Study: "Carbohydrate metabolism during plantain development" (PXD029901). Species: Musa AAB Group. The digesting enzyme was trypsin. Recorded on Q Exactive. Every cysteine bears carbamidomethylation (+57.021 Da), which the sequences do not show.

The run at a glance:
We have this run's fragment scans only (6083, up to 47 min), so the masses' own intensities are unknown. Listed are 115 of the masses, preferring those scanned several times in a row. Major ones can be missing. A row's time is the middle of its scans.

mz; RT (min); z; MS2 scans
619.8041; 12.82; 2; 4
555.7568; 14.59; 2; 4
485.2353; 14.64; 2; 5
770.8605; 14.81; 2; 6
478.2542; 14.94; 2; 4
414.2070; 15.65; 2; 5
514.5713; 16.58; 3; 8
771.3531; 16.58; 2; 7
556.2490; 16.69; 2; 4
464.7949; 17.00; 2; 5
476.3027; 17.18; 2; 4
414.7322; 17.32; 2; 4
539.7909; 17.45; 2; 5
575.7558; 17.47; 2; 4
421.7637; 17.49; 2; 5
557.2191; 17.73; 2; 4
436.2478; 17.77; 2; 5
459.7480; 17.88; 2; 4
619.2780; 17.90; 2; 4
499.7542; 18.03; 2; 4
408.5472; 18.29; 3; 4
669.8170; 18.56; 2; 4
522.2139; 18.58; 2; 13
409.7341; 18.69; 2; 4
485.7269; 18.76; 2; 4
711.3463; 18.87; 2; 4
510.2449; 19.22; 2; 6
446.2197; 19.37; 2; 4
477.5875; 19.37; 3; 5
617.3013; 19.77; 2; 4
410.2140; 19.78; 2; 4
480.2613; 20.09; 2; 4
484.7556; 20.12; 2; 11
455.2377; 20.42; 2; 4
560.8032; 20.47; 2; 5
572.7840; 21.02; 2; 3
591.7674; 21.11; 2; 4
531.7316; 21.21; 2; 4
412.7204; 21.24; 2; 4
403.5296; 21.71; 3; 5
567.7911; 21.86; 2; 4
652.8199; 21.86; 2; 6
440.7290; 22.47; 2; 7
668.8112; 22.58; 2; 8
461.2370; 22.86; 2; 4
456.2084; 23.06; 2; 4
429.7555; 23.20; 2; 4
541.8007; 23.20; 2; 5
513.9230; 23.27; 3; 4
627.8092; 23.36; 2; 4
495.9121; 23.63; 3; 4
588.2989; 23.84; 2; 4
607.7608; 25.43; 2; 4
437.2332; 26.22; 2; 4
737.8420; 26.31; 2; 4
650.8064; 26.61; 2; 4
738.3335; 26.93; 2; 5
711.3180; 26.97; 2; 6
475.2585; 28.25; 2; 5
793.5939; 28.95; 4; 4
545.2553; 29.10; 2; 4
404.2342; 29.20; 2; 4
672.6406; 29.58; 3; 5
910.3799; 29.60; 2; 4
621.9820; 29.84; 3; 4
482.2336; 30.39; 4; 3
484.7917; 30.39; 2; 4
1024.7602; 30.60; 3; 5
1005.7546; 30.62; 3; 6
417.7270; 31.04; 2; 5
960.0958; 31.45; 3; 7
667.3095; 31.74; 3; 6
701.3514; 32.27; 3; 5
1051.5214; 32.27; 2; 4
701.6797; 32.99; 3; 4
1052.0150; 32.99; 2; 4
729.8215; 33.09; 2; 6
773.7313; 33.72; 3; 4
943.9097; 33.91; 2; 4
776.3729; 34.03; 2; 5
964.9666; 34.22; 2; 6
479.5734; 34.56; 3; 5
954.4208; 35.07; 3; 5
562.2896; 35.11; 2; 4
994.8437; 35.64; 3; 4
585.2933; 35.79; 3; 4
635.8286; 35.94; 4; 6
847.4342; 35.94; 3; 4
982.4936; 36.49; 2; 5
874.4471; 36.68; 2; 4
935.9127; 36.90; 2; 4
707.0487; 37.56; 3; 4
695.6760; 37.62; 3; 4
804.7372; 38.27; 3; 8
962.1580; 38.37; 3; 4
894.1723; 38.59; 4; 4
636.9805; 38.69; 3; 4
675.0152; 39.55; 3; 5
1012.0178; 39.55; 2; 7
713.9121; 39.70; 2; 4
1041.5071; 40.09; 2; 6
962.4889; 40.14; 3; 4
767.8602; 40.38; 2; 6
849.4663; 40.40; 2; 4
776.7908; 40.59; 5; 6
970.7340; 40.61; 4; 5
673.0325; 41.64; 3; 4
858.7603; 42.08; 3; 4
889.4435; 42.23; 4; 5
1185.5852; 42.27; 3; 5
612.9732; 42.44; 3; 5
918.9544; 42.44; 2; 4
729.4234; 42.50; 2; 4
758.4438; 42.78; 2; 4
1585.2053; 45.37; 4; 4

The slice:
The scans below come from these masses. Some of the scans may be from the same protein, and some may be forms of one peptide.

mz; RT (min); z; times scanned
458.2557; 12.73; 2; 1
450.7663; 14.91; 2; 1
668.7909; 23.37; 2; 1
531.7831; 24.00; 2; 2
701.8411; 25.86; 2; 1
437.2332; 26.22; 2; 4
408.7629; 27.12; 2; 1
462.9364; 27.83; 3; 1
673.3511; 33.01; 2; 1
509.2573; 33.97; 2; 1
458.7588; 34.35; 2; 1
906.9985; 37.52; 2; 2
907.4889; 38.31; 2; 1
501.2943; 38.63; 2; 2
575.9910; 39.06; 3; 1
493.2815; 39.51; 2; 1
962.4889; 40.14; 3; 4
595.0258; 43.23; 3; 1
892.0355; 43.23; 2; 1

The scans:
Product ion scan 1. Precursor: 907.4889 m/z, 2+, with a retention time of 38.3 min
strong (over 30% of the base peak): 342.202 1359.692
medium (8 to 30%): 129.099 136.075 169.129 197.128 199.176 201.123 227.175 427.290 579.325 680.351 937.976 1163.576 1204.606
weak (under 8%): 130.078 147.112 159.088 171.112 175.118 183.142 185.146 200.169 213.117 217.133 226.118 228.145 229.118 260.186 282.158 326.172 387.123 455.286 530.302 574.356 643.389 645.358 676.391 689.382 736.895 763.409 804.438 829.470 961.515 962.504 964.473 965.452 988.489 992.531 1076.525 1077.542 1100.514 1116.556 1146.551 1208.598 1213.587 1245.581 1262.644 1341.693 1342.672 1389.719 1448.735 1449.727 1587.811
Peaks accounted for: 147.112 y(1)+; 574.356 y(5)+; 689.382 y(6)+; 962.504 y(8)+; 1076.525 y(9)+; 1163.576 y(10)+; 1262.644 y(11)+; 1359.692 y(12)+; 680.351 y(12)++; 736.895 y(13)++; 1587.811 y(14)+; 227.175 b(2)+; 342.202 b(3)+; 455.286 b(4)+; 1146.551 y(10)-NH3+; 1341.693 y(12)-H2O+; 1342.672 y(12)-NH3+; 427.290 a(4)+; 197.128 internal PV; 201.123 internal ID-CO; 229.118 internal ID; 326.172 internal DIP
Proposed peptides:
  LIDIPVSNCLN(+0.98)SNILK, probability 0.95
From: Glucose-1-phosphate adenylyltransferase (GSMUA_284060.1, A0A804HNL4, Musa acuminata)

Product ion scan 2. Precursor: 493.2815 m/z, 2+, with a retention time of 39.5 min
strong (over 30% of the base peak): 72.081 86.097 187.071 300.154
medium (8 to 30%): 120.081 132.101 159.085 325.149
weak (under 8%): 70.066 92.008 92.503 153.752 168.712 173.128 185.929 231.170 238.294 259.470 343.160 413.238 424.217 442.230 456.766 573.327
Peaks accounted for: 132.101 y(1)+; 231.170 y(2)+; 573.327 y(6)+; 187.071 b(2)+; 300.154 b(3)+; 413.238 b(4)+; 343.160 internal PSGT; 442.230 internal PSGTV; 70.066 imm. P; 72.081 imm. V; 86.097 imm. L/I
Proposed peptides:
  DALIPSGTVI, probability 0.99
From: Glucose-1-phosphate adenylyltransferase (GSMUA_284060.1, A0A804HNL4, Musa acuminata)

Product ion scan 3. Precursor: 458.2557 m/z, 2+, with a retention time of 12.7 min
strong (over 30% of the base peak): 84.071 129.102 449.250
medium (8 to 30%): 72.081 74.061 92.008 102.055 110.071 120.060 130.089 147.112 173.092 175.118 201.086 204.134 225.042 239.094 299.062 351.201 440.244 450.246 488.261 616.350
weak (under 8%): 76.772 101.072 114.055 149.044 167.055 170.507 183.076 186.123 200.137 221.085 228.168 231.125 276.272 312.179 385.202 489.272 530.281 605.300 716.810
Peaks accounted for: 147.112 y(1)+; 204.134 y(2)+; 351.201 y(3)+; 488.261 y(4)+; 616.350 y(5)+; 201.086 b(2)+; 385.202 b(7)++; 129.102 y(1)-H2O+; 186.123 y(2)-H2O+; 183.076 b(2)-H2O+; 102.055 a(1)+; 173.092 a(2)+; 449.250 p-H2O++; 72.081 imm. V; 110.071 imm. H
Proposed peptides:
  EAVKHFGK, probability 0.99
From: (wild Malaysian banana) hypothetical protein (GSMUA_234030.1, A0A804KJY2, Musa acuminata)

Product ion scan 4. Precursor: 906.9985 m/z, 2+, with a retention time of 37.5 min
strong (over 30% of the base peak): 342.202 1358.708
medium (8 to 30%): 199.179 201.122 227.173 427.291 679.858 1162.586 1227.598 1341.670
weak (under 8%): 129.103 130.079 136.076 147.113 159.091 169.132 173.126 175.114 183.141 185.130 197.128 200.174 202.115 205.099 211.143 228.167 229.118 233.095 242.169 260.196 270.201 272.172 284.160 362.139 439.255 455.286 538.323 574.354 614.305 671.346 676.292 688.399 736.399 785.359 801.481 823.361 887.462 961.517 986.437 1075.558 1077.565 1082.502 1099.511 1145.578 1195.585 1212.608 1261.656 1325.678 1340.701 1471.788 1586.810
Compared with scan 1, this peptide measures about 0.98 Da lighter. Shared peaks include scan 1's b(2)+, b(3)+, b(4)+, y(1)+ and y(5)+. Moved by the same mass: that scan's y(6)+ to 688.399, y(8)+ to 961.517, y(9)+ to 1075.558, y(10)+ to 1162.586, y(11)+ to 1261.656.
Peaks accounted for: 147.113 y(1)+; 260.196 y(2)+; 574.354 y(5)+; 688.399 y(6)+; 801.481 y(7)+; 961.517 y(8)+; 1075.558 y(9)+; 1162.586 y(10)+; 1261.656 y(11)+; 1358.708 y(12)+; 679.858 y(12)++; 1471.788 y(13)+; 736.399 y(13)++; 1586.810 y(14)+; 227.173 b(2)+; 342.202 b(3)+; 455.286 b(4)+; 129.103 y(1)-H2O+; 1340.701 y(12)-H2O+; 1341.670 y(12)-NH3+; 671.346 y(12)-NH3++; 199.179 a(2)+; 427.291 a(4)+; 169.132 internal PV-CO; 197.128 internal PV; 201.122 internal ID-CO; 211.143 internal IP; 229.118 internal ID; 284.160 internal PVS; 439.255 internal IDIP
Proposed peptides:
  LIDIPVSNCLNSNILK, probability 0.99
From: Glucose-1-phosphate adenylyltransferase (GSMUA_284060.1, A0A804HNL4, Musa acuminata)

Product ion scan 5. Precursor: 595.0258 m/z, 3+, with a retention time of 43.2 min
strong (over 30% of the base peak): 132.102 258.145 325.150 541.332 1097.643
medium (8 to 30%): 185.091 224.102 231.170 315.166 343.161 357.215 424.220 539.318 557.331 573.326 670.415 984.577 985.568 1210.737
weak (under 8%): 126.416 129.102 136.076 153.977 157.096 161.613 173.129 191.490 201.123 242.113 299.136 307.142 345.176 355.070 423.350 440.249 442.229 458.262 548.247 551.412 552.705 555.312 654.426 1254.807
Compared with scan 2, this peptide measures about 797.51 Da heavier. Shared peaks include that scan's y(1)+, y(2)+ and y(6)+. Moved by the same mass: scan 2's b(2)+ to 984.577 (b(10)+ here), b(4)+ to 1210.737 (b(12)+ here).
Peaks accounted for: 132.102 y(1)+; 231.170 y(2)+; 573.326 y(6)+; 985.568 y(10)+; 258.145 b(3)+; 357.215 b(4)+; 458.262 b(5)+; 557.331 b(6)+; 670.415 b(7)+; 984.577 b(10)+; 1210.737 b(12)+; 555.312 y(6)-H2O+; 440.249 b(5)-H2O+; 539.318 b(6)-H2O+; 157.096 internal PS-CO; 173.129 internal VT-CO; 185.091 internal PS; 201.123 internal VT; 224.102 internal PSG-H2O; 242.113 internal PSG; 315.166 internal KDA; 343.161 internal PSGT; 345.176 internal SGTV; 442.229 internal PSGTV
Proposed peptides:
  SGIVTVIKDALIPSGTVI, probability 0.99
From: Glucose-1-phosphate adenylyltransferase (GSMUA_284060.1, A0A804HNL4, Musa acuminata)

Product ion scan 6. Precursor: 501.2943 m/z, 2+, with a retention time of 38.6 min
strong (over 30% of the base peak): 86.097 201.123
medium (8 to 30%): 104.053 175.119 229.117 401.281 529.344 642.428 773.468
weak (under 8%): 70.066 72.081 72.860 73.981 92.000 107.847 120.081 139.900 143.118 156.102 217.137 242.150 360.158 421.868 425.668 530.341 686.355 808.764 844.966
Peaks accounted for: 175.119 y(1)+; 401.281 y(3)+; 529.344 y(4)+; 642.428 y(5)+; 773.468 y(6)+; 229.117 b(2)+; 360.158 b(3)+; 201.123 a(2)+; 242.150 internal LQ; 86.097 imm. L/I; 104.053 imm. M
Proposed peptides:
  DIMLQLLR, probability 0.99
From: Glucose-1-phosphate adenylyltransferase (GSMUA_284060.1, A0A804HNL4, Musa acuminata)

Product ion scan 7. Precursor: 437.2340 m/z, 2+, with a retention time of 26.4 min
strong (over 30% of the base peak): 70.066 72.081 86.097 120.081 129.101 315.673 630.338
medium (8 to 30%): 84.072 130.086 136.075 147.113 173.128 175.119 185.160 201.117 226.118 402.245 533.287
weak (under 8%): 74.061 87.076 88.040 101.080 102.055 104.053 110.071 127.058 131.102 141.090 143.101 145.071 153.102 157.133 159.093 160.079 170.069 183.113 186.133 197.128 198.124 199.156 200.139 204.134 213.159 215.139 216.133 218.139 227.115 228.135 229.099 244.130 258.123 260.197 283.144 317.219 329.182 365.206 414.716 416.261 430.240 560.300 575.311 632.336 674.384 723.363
Peaks accounted for: 175.119 y(1)+; 402.245 y(4)+; 533.287 y(5)+; 630.338 y(6)+; 315.673 y(6)++; 365.206 y(7)++; 244.130 b(3)+; 226.118 b(3)-H2O+; 216.133 a(3)+; 197.128 internal VP; 228.135 internal GIG; 229.099 internal PM; 70.066 imm. P; 72.081 imm. V; 86.097 imm. L/I; 104.053 imm. M
Proposed peptides:
  GSVPMGIGR, probability 0.95
From: Glucose-1-phosphate adenylyltransferase (GSMUA_284060.1, A0A804HNL4, Musa acuminata)

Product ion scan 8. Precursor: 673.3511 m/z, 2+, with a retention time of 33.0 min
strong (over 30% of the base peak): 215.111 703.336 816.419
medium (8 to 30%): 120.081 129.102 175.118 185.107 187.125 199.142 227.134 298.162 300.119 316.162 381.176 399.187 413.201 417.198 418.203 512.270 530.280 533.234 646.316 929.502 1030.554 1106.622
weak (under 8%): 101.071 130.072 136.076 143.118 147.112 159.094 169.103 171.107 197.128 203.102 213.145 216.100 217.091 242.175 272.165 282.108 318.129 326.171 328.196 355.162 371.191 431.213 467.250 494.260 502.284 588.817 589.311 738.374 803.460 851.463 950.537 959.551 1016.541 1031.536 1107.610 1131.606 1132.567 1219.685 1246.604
Peaks accounted for: 175.118 y(1)+; 418.203 y(3)+; 533.234 y(4)+; 646.316 y(5)+; 703.336 y(6)+; 816.419 y(7)+; 929.502 y(8)+; 1030.554 y(9)+; 1131.606 y(10)+; 417.198 b(4)+; 530.280 b(5)+; 399.187 b(4)-H2O+; 512.270 b(5)-H2O+; 502.284 a(5)+; 203.102 internal TT; 300.119 internal DTT-H2O; 318.129 internal DTT; 431.213 internal DTTI
Proposed peptides:
  VDTTILGLDNER, probability 0.99
From: Glucose-1-phosphate adenylyltransferase (GSMUA_284060.1, A0A804HNL4, Musa acuminata)

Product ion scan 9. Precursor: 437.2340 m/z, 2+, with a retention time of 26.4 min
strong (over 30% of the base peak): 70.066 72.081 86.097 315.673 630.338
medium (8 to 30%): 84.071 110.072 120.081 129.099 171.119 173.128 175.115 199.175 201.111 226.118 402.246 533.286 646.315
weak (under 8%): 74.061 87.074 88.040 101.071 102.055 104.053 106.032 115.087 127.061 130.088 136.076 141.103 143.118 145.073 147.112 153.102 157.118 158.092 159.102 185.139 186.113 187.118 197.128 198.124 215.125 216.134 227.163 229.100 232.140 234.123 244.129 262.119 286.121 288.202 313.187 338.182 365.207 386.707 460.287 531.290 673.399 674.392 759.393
Same precursor as scan 7 and at about the same time. Recurring here: scan 7's b(3)+, y(4)+, y(5)+, y(6)+, y(6)++ and y(7)++.
Peaks accounted for: 232.140 y(2)+; 402.246 y(4)+; 533.286 y(5)+; 630.338 y(6)+; 315.673 y(6)++; 365.207 y(7)++; 244.129 b(3)+; 158.092 y(1)-NH3+; 226.118 b(3)-H2O+; 216.134 a(3)+; 197.128 internal VP; 229.100 internal PM; 286.121 internal PMG; 70.066 imm. P; 72.081 imm. V; 86.097 imm. L/I; 104.053 imm. M
Proposed peptides:
  GSVPMGIGR, probability 0.99
From: Glucose-1-phosphate adenylyltransferase (GSMUA_284060.1, A0A804HNL4, Musa acuminata)

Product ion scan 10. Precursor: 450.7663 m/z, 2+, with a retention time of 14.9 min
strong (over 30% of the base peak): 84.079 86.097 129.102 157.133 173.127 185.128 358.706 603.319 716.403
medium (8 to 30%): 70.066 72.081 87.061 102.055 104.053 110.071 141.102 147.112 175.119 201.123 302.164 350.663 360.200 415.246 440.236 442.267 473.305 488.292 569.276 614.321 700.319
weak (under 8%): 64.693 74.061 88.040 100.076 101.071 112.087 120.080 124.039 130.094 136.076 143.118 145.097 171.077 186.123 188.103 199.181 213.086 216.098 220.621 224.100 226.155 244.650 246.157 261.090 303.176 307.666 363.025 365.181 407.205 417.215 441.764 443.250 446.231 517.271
Peaks accounted for: 175.119 y(1)+; 246.157 y(2)+; 360.200 y(3)+; 488.292 y(4)+; 244.650 y(4)++; 603.319 y(5)+; 302.164 y(5)++; 716.403 y(6)+; 358.706 y(6)++; 415.246 y(7)++; 185.128 b(2)+; 157.133 a(2)+; 441.764 p-H2O++; 86.097 imm. L/I; 88.040 imm. D; 112.087 imm. R-NH3
Proposed peptides:
  AIIDKNAR, probability 0.99
From: Glucose-1-phosphate adenylyltransferase (GSMUA_284060.1, A0A804HNL4, Musa acuminata)
Likely also present: SLMEHGAR (2+, m/z 450.72): 201.123 b(2)+; 303.176 y(3)+; 440.236 y(4)+; 569.276 y(5)+; 700.319 y(6)+

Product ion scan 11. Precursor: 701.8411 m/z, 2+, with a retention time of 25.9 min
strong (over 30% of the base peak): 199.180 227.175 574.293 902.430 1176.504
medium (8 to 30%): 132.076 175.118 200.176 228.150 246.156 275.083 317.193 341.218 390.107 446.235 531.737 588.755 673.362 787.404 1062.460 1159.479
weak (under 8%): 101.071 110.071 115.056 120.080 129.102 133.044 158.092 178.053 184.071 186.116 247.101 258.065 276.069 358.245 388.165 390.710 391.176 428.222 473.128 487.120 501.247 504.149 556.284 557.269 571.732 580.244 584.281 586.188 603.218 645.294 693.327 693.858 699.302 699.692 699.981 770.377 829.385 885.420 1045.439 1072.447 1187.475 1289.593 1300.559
Peaks accounted for: 175.118 y(1)+; 246.156 y(2)+; 317.193 y(3)+; 446.235 y(4)+; 574.293 y(5)+; 673.362 y(6)+; 787.404 y(7)+; 902.430 y(8)+; 1062.460 y(9)+; 531.737 y(9)++; 1176.504 y(10)+; 588.755 y(10)++; 1289.593 y(11)+; 645.294 y(11)++; 227.175 b(2)+; 341.218 b(3)+; 501.247 b(4)+; 829.385 b(7)+; 158.092 y(1)-NH3+; 428.222 y(4)-H2O+; 556.284 y(5)-H2O+; 557.269 y(5)-NH3+; 770.377 y(7)-NH3+; 1045.439 y(9)-NH3+; 1159.479 y(10)-NH3+; 580.244 y(10)-NH3++; 199.180 a(2)+; 693.327 p-NH3++; 275.083 internal NC; 388.165 internal INC; 390.107 internal NCD; 504.149 internal NCDN; 101.071 imm. Q; 133.044 imm. C(cam)
Proposed peptides:
  IINCDNVQEAAR, probability 0.99
From: Glucose-1-phosphate adenylyltransferase (GSMUA_284060.1, A0A804HNL4, Musa acuminata)

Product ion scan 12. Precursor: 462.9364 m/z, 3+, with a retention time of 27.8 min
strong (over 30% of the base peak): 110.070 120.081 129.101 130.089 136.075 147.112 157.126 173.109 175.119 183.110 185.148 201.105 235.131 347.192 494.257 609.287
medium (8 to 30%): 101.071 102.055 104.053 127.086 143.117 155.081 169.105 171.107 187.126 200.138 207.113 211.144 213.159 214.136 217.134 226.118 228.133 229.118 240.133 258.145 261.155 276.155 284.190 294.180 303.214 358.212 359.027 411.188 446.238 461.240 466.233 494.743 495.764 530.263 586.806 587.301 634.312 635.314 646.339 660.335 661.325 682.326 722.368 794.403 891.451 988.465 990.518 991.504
Peaks accounted for: 175.119 y(1)+; 303.214 y(2)+; 634.312 y(5)+; 891.451 y(8)+; 990.518 y(9)+; 495.764 y(9)++
Proposed peptides:
  IAVIVGTVTDDKR, probability 0.90
From: (wild Malaysian banana) hypothetical protein (GSMUA_234030.1, A0A804KJY2, Musa acuminata)

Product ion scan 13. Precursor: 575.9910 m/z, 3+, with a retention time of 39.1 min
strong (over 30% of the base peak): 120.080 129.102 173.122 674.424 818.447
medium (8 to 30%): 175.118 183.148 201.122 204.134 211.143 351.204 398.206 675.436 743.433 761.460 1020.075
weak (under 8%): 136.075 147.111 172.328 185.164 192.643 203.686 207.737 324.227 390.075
Peaks accounted for: 147.111 y(1)+; 204.134 y(2)+; 351.204 y(3)+; 674.424 y(6)+; 761.460 y(7)+; 818.447 b(8)+; 129.102 y(1)-H2O+; 211.143 b(2)-NH3+; 201.122 internal SL; 324.227 internal PLL; 120.080 imm. F
Proposed peptides:
  KVFGEGSLFSPLLFGK, probability 0.90
From: (wild Malaysian banana) hypothetical protein (GSMUA_337270.1, A0A804K2H1, Musa acuminata)

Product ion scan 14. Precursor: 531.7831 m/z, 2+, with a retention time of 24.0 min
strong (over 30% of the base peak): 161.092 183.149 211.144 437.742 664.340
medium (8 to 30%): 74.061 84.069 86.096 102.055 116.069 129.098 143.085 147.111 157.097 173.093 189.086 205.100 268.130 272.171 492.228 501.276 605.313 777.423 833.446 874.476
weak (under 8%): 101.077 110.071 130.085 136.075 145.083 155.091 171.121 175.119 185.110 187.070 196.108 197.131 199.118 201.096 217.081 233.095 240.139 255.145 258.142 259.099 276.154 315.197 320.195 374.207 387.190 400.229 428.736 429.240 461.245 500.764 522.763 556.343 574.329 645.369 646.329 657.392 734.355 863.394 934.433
Peaks accounted for: 175.119 y(1)+; 272.171 y(2)+; 400.229 y(3)+; 501.276 y(4)+; 664.340 y(5)+; 777.423 y(6)+; 874.476 y(7)+; 437.742 y(7)++; 189.086 b(2)+; 255.145 y(2)-NH3+; 646.329 y(5)-H2O+; 428.736 y(7)-H2O++; 268.130 b(3)-H2O+; 74.061 a(1)+; 161.092 a(2)+; 258.142 a(3)+; 183.149 internal PI-CO; 211.144 internal PI; 374.207 internal PIY; 86.096 imm. L/I; 136.075 imm. Y; 429.240 y(7)-H2O++ isotope
Proposed peptides:
  TSPIYTQPR, probability 0.99
From: Glucose-1-phosphate adenylyltransferase (GSMUA_284060.1, A0A804HNL4, Musa acuminata)

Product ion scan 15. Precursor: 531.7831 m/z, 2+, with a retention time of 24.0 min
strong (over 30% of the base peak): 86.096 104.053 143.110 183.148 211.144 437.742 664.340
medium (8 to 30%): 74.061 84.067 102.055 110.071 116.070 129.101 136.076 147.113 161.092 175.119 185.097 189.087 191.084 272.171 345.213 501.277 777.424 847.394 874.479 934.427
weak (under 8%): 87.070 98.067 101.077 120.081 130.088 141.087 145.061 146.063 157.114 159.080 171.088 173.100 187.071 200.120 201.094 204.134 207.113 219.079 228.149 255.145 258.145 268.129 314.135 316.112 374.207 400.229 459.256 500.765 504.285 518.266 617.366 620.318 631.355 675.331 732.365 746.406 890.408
The same precursor as scan 14 and at about the same time. Shared peaks include that scan's y(1)+, y(2)+, y(3)+, y(4)+, y(5)+, y(6)+, y(7)+ and y(7)++.
Peaks accounted for: 175.119 y(1)+; 272.171 y(2)+; 400.229 y(3)+; 501.277 y(4)+; 664.340 y(5)+; 777.424 y(6)+; 874.479 y(7)+; 437.742 y(7)++; 189.087 b(2)+; 255.145 y(2)-NH3+; 268.129 b(3)-H2O+; 74.061 a(1)+; 161.092 a(2)+; 258.145 a(3)+; 183.148 internal PI-CO; 211.144 internal PI; 374.207 internal PIY; 86.096 imm. L/I; 136.076 imm. Y
Proposed peptides:
  TSPIYTQPR, probability 0.99
From: Glucose-1-phosphate adenylyltransferase (GSMUA_284060.1, A0A804HNL4, Musa acuminata)

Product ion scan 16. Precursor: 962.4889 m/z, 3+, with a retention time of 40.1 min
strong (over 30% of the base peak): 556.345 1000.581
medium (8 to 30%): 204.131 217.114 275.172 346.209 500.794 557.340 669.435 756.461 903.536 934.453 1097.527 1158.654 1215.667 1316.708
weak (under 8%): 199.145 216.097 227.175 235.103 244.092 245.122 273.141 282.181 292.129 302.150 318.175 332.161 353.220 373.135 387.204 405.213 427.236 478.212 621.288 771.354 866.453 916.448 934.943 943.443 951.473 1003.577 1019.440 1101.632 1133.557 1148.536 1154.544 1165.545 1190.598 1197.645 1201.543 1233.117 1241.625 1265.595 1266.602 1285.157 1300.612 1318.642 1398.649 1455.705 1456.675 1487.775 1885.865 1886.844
Peaks accounted for: none made
Proposed peptides: none found

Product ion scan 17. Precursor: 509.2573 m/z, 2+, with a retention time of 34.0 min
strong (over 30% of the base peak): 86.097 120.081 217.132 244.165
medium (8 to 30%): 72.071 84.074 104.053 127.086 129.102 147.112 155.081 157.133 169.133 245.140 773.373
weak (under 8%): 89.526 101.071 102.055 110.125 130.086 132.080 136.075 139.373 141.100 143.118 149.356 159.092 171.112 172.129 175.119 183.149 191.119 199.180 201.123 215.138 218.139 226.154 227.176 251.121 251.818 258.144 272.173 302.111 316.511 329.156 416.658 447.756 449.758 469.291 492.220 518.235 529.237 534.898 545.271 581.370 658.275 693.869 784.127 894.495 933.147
Peaks accounted for: none made
Proposed peptides: no confident match

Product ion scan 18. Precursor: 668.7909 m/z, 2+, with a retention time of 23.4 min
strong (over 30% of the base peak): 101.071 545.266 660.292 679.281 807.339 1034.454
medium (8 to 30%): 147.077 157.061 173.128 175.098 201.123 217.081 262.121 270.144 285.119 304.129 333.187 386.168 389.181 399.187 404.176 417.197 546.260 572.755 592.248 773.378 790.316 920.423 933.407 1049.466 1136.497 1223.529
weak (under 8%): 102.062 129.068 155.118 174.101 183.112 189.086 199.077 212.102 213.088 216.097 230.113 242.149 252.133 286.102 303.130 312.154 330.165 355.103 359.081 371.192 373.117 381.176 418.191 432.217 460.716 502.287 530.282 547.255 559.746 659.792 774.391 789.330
Peaks accounted for: 333.187 y(3)+; 545.266 y(5)+; 660.292 y(6)+; 773.378 y(7)+; 933.407 y(8)+; 1034.454 y(9)+; 303.130 b(3)+; 404.176 b(4)+; 572.755 y(10)-H2O++; 157.061 b(2)-H2O+; 285.119 b(3)-H2O+; 286.102 b(3)-NH3+; 386.168 b(4)-H2O+; 147.077 a(2)+; 659.792 p-H2O++; 101.071 imm. Q
Proposed peptides:
  SSQTCLDPDASR, probability 0.99
From: Glucose-1-phosphate adenylyltransferase (GSMUA_284060.1, A0A804HNL4, Musa acuminata)

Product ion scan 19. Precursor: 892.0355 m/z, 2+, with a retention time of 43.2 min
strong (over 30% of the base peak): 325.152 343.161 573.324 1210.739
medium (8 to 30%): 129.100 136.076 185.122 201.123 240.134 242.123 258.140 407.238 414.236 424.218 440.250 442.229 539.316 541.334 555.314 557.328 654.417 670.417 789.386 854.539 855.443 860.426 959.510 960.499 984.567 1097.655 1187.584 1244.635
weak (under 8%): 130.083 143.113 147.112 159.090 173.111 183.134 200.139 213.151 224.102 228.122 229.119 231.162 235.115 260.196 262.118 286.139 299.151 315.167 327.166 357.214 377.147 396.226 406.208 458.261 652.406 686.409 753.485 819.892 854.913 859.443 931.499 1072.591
The same neutral mass as scan 5, at another charge and at about the same time. Shared peaks include scan 5's b(3)+, b(4)+, b(5)+, b(6)+, b(7)+, b(10)+, b(12)+ and y(6)+.
Peaks accounted for: 573.324 y(6)+; 686.409 y(7)+; 258.140 b(3)+; 357.214 b(4)+; 458.261 b(5)+; 557.328 b(6)+; 670.417 b(7)+; 984.567 b(10)+; 1097.655 b(11)+; 1210.739 b(12)+; 555.314 y(6)-H2O+; 240.134 b(3)-H2O+; 440.250 b(5)-H2O+; 539.316 b(6)-H2O+; 652.406 b(7)-H2O+; 315.167 internal KDA; 343.161 internal PSGT; 442.229 internal PSGTV
Proposed peptides:
  SGIVTVIKDALIPSGTVI, probability 0.90
From: Glucose-1-phosphate adenylyltransferase (GSMUA_284060.1, A0A804HNL4, Musa acuminata)

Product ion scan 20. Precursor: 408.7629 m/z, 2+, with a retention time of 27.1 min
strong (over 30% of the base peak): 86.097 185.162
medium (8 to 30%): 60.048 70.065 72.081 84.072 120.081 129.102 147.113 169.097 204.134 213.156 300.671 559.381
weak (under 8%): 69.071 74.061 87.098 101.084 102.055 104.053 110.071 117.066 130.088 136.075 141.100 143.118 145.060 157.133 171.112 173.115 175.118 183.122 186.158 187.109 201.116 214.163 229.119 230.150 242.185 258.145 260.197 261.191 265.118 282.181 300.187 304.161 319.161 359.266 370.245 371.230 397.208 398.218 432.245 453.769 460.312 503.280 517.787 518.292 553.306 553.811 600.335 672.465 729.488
Peaks accounted for: 147.113 y(1)+; 260.197 y(2)+; 359.266 y(3)+; 460.312 y(4)+; 559.381 y(5)+; 672.465 y(6)+; 729.488 y(7)+; 145.060 b(2)+; 258.145 b(3)+; 129.102 y(1)-H2O+; 130.088 y(1)-NH3+; 242.185 y(2)-H2O+; 117.066 a(2)+; 230.150 a(3)+; 143.118 internal GI-CO; 171.112 internal GI; 371.230 internal GIVT; 72.081 imm. V; 74.061 imm. T; 86.097 imm. L/I
Proposed peptides:
  SGIVTVIK, probability 0.99
From: Glucose-1-phosphate adenylyltransferase (GSMUA_284060.1, A0A804HNL4, Musa acuminata)

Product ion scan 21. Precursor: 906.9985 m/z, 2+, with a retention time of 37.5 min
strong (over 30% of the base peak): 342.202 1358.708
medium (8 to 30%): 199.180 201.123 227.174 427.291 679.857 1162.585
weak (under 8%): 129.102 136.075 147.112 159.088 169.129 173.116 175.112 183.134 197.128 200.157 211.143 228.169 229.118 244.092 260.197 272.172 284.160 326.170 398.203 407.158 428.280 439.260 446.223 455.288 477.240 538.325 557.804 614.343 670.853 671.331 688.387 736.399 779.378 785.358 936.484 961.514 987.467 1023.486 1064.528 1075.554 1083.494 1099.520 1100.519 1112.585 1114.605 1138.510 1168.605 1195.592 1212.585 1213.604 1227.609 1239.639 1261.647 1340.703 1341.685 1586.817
Same precursor as scan 4 and at about the same time. The peaks in common include that scan's y(8)+, y(9)+, y(10)+, y(11)+, y(12)+, y(12)++, y(13)++ and y(14)+.
Peaks accounted for: 147.112 y(1)+; 260.197 y(2)+; 961.514 y(8)+; 1075.554 y(9)+; 1162.585 y(10)+; 1261.647 y(11)+; 1358.708 y(12)+; 679.857 y(12)++; 736.399 y(13)++; 1586.817 y(14)+; 227.174 b(2)+; 342.202 b(3)+; 455.288 b(4)+; 1239.639 b(11)+; 129.102 y(1)-H2O+; 1340.703 y(12)-H2O+; 1341.685 y(12)-NH3+; 670.853 y(12)-H2O++; 199.180 a(2)+; 427.291 a(4)+; 197.128 internal PV; 201.123 internal ID-CO; 211.143 internal IP; 229.118 internal ID; 284.160 internal PVS; 326.170 internal DIP; 398.203 internal PVSN
Proposed peptides:
  LIDIPVSNCLNSNILK, probability 0.99
From: Glucose-1-phosphate adenylyltransferase (GSMUA_284060.1, A0A804HNL4, Musa acuminata)

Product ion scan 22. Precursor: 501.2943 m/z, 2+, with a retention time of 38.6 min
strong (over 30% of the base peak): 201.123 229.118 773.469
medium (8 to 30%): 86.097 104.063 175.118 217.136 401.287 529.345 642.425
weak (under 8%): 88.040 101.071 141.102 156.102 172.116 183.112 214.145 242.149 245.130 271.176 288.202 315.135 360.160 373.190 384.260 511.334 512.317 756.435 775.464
Same precursor as scan 6 and at about the same time. The peaks in common include scan 6's b(2)+, b(3)+, y(1)+, y(3)+, y(4)+, y(5)+ and y(6)+.
Peaks accounted for: 175.118 y(1)+; 288.202 y(2)+; 401.287 y(3)+; 529.345 y(4)+; 642.425 y(5)+; 773.469 y(6)+; 229.118 b(2)+; 360.160 b(3)+; 271.176 y(2)-NH3+; 384.260 y(3)-NH3+; 511.334 y(4)-H2O+; 512.317 y(4)-NH3+; 756.435 y(6)-NH3+; 88.040 a(1)+; 201.123 a(2)+; 217.136 internal IM-CO; 242.149 internal LQ; 245.130 internal IM; 373.190 internal MLQ; 86.097 imm. L/I; 101.071 imm. Q
Proposed peptides:
  DIMLQLLR, probability 0.99
From: Glucose-1-phosphate adenylyltransferase (GSMUA_284060.1, A0A804HNL4, Musa acuminata)

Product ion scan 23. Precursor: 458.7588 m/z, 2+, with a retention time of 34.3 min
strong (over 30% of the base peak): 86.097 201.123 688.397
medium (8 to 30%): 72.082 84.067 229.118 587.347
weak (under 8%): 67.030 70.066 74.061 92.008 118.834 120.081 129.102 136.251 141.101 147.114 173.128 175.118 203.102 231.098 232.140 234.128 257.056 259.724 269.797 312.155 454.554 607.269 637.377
Peaks accounted for: 175.118 y(1)+; 232.140 y(2)+; 587.347 y(5)+; 688.397 y(6)+; 229.118 b(2)+; 312.155 b(3)-H2O+; 201.123 a(2)+; 203.102 internal TE-CO; 231.098 internal TE; 74.061 imm. T; 86.097 imm. L/I
Proposed peptides:
  DITELIGR, probability 0.65
From: Cysteine synthase (MUK42_03122, A0A9E7L640, Musa troglodytarum), if the peptide is right

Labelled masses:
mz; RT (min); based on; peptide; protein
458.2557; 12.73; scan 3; EAVKHFGK; (wild Malaysian banana) hypothetical protein (A0A804KJY2)
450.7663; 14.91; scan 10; AIIDKNAR; Glucose-1-phosphate adenylyltransferase (A0A804HNL4)
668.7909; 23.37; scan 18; SSQTCLDPDASR; Glucose-1-phosphate adenylyltransferase (A0A804HNL4)
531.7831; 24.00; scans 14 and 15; TSPIYTQPR; Glucose-1-phosphate adenylyltransferase (A0A804HNL4)
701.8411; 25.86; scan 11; IINCDNVQEAAR; Glucose-1-phosphate adenylyltransferase (A0A804HNL4)
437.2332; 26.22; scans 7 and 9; GSVPMGIGR; Glucose-1-phosphate adenylyltransferase (A0A804HNL4)
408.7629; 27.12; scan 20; SGIVTVIK; Glucose-1-phosphate adenylyltransferase (A0A804HNL4)
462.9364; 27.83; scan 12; IAVIVGTVTDDKR; (wild Malaysian banana) hypothetical protein (A0A804KJY2)
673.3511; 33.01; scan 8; VDTTILGLDNER; Glucose-1-phosphate adenylyltransferase (A0A804HNL4)
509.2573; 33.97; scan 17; unlabelled; -
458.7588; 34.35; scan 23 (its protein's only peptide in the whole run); DITELIGR (uncertain); Cysteine synthase (A0A9E7L640), if the peptide is right (rests on one peptide)
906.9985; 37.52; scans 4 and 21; LIDIPVSNCLNSNILK; Glucose-1-phosphate adenylyltransferase (A0A804HNL4)
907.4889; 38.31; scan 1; LIDIPVSNCLN(+0.98)SNILK; Glucose-1-phosphate adenylyltransferase (A0A804HNL4)
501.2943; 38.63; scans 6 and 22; DIMLQLLR; Glucose-1-phosphate adenylyltransferase (A0A804HNL4)
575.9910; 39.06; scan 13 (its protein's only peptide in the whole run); KVFGEGSLFSPLLFGK; (wild Malaysian banana) hypothetical protein (A0A804K2H1) (rests on one peptide)
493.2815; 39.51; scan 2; DALIPSGTVI; Glucose-1-phosphate adenylyltransferase (A0A804HNL4)
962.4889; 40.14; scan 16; unlabelled; -
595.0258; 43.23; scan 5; SGIVTVIKDALIPSGTVI; Glucose-1-phosphate adenylyltransferase (A0A804HNL4)
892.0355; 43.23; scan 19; SGIVTVIKDALIPSGTVI; Glucose-1-phosphate adenylyltransferase (A0A804HNL4)

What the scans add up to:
- Scans 1, 2, 4, 5, 6, 7, 8, 9, 10, 11, 14, 15, 18, 19, 20, 21 and 22: 11 peptides of Glucose-1-phosphate adenylyltransferase (GSMUA_284060.1, A0A804HNL4, Musa acuminata). These scans cover residues 82-93, 128-143, 283-294, 312-319, 382-390, 459-467, 474-481, 488-499 and 508-525 of its 525 residues.
- Scans 3 and 12: 2 peptides of (wild Malaysian banana) hypothetical protein (GSMUA_234030.1, A0A804KJY2, Musa acuminata). These scans cover residues 78-90 and 146-153 of its 187 residues.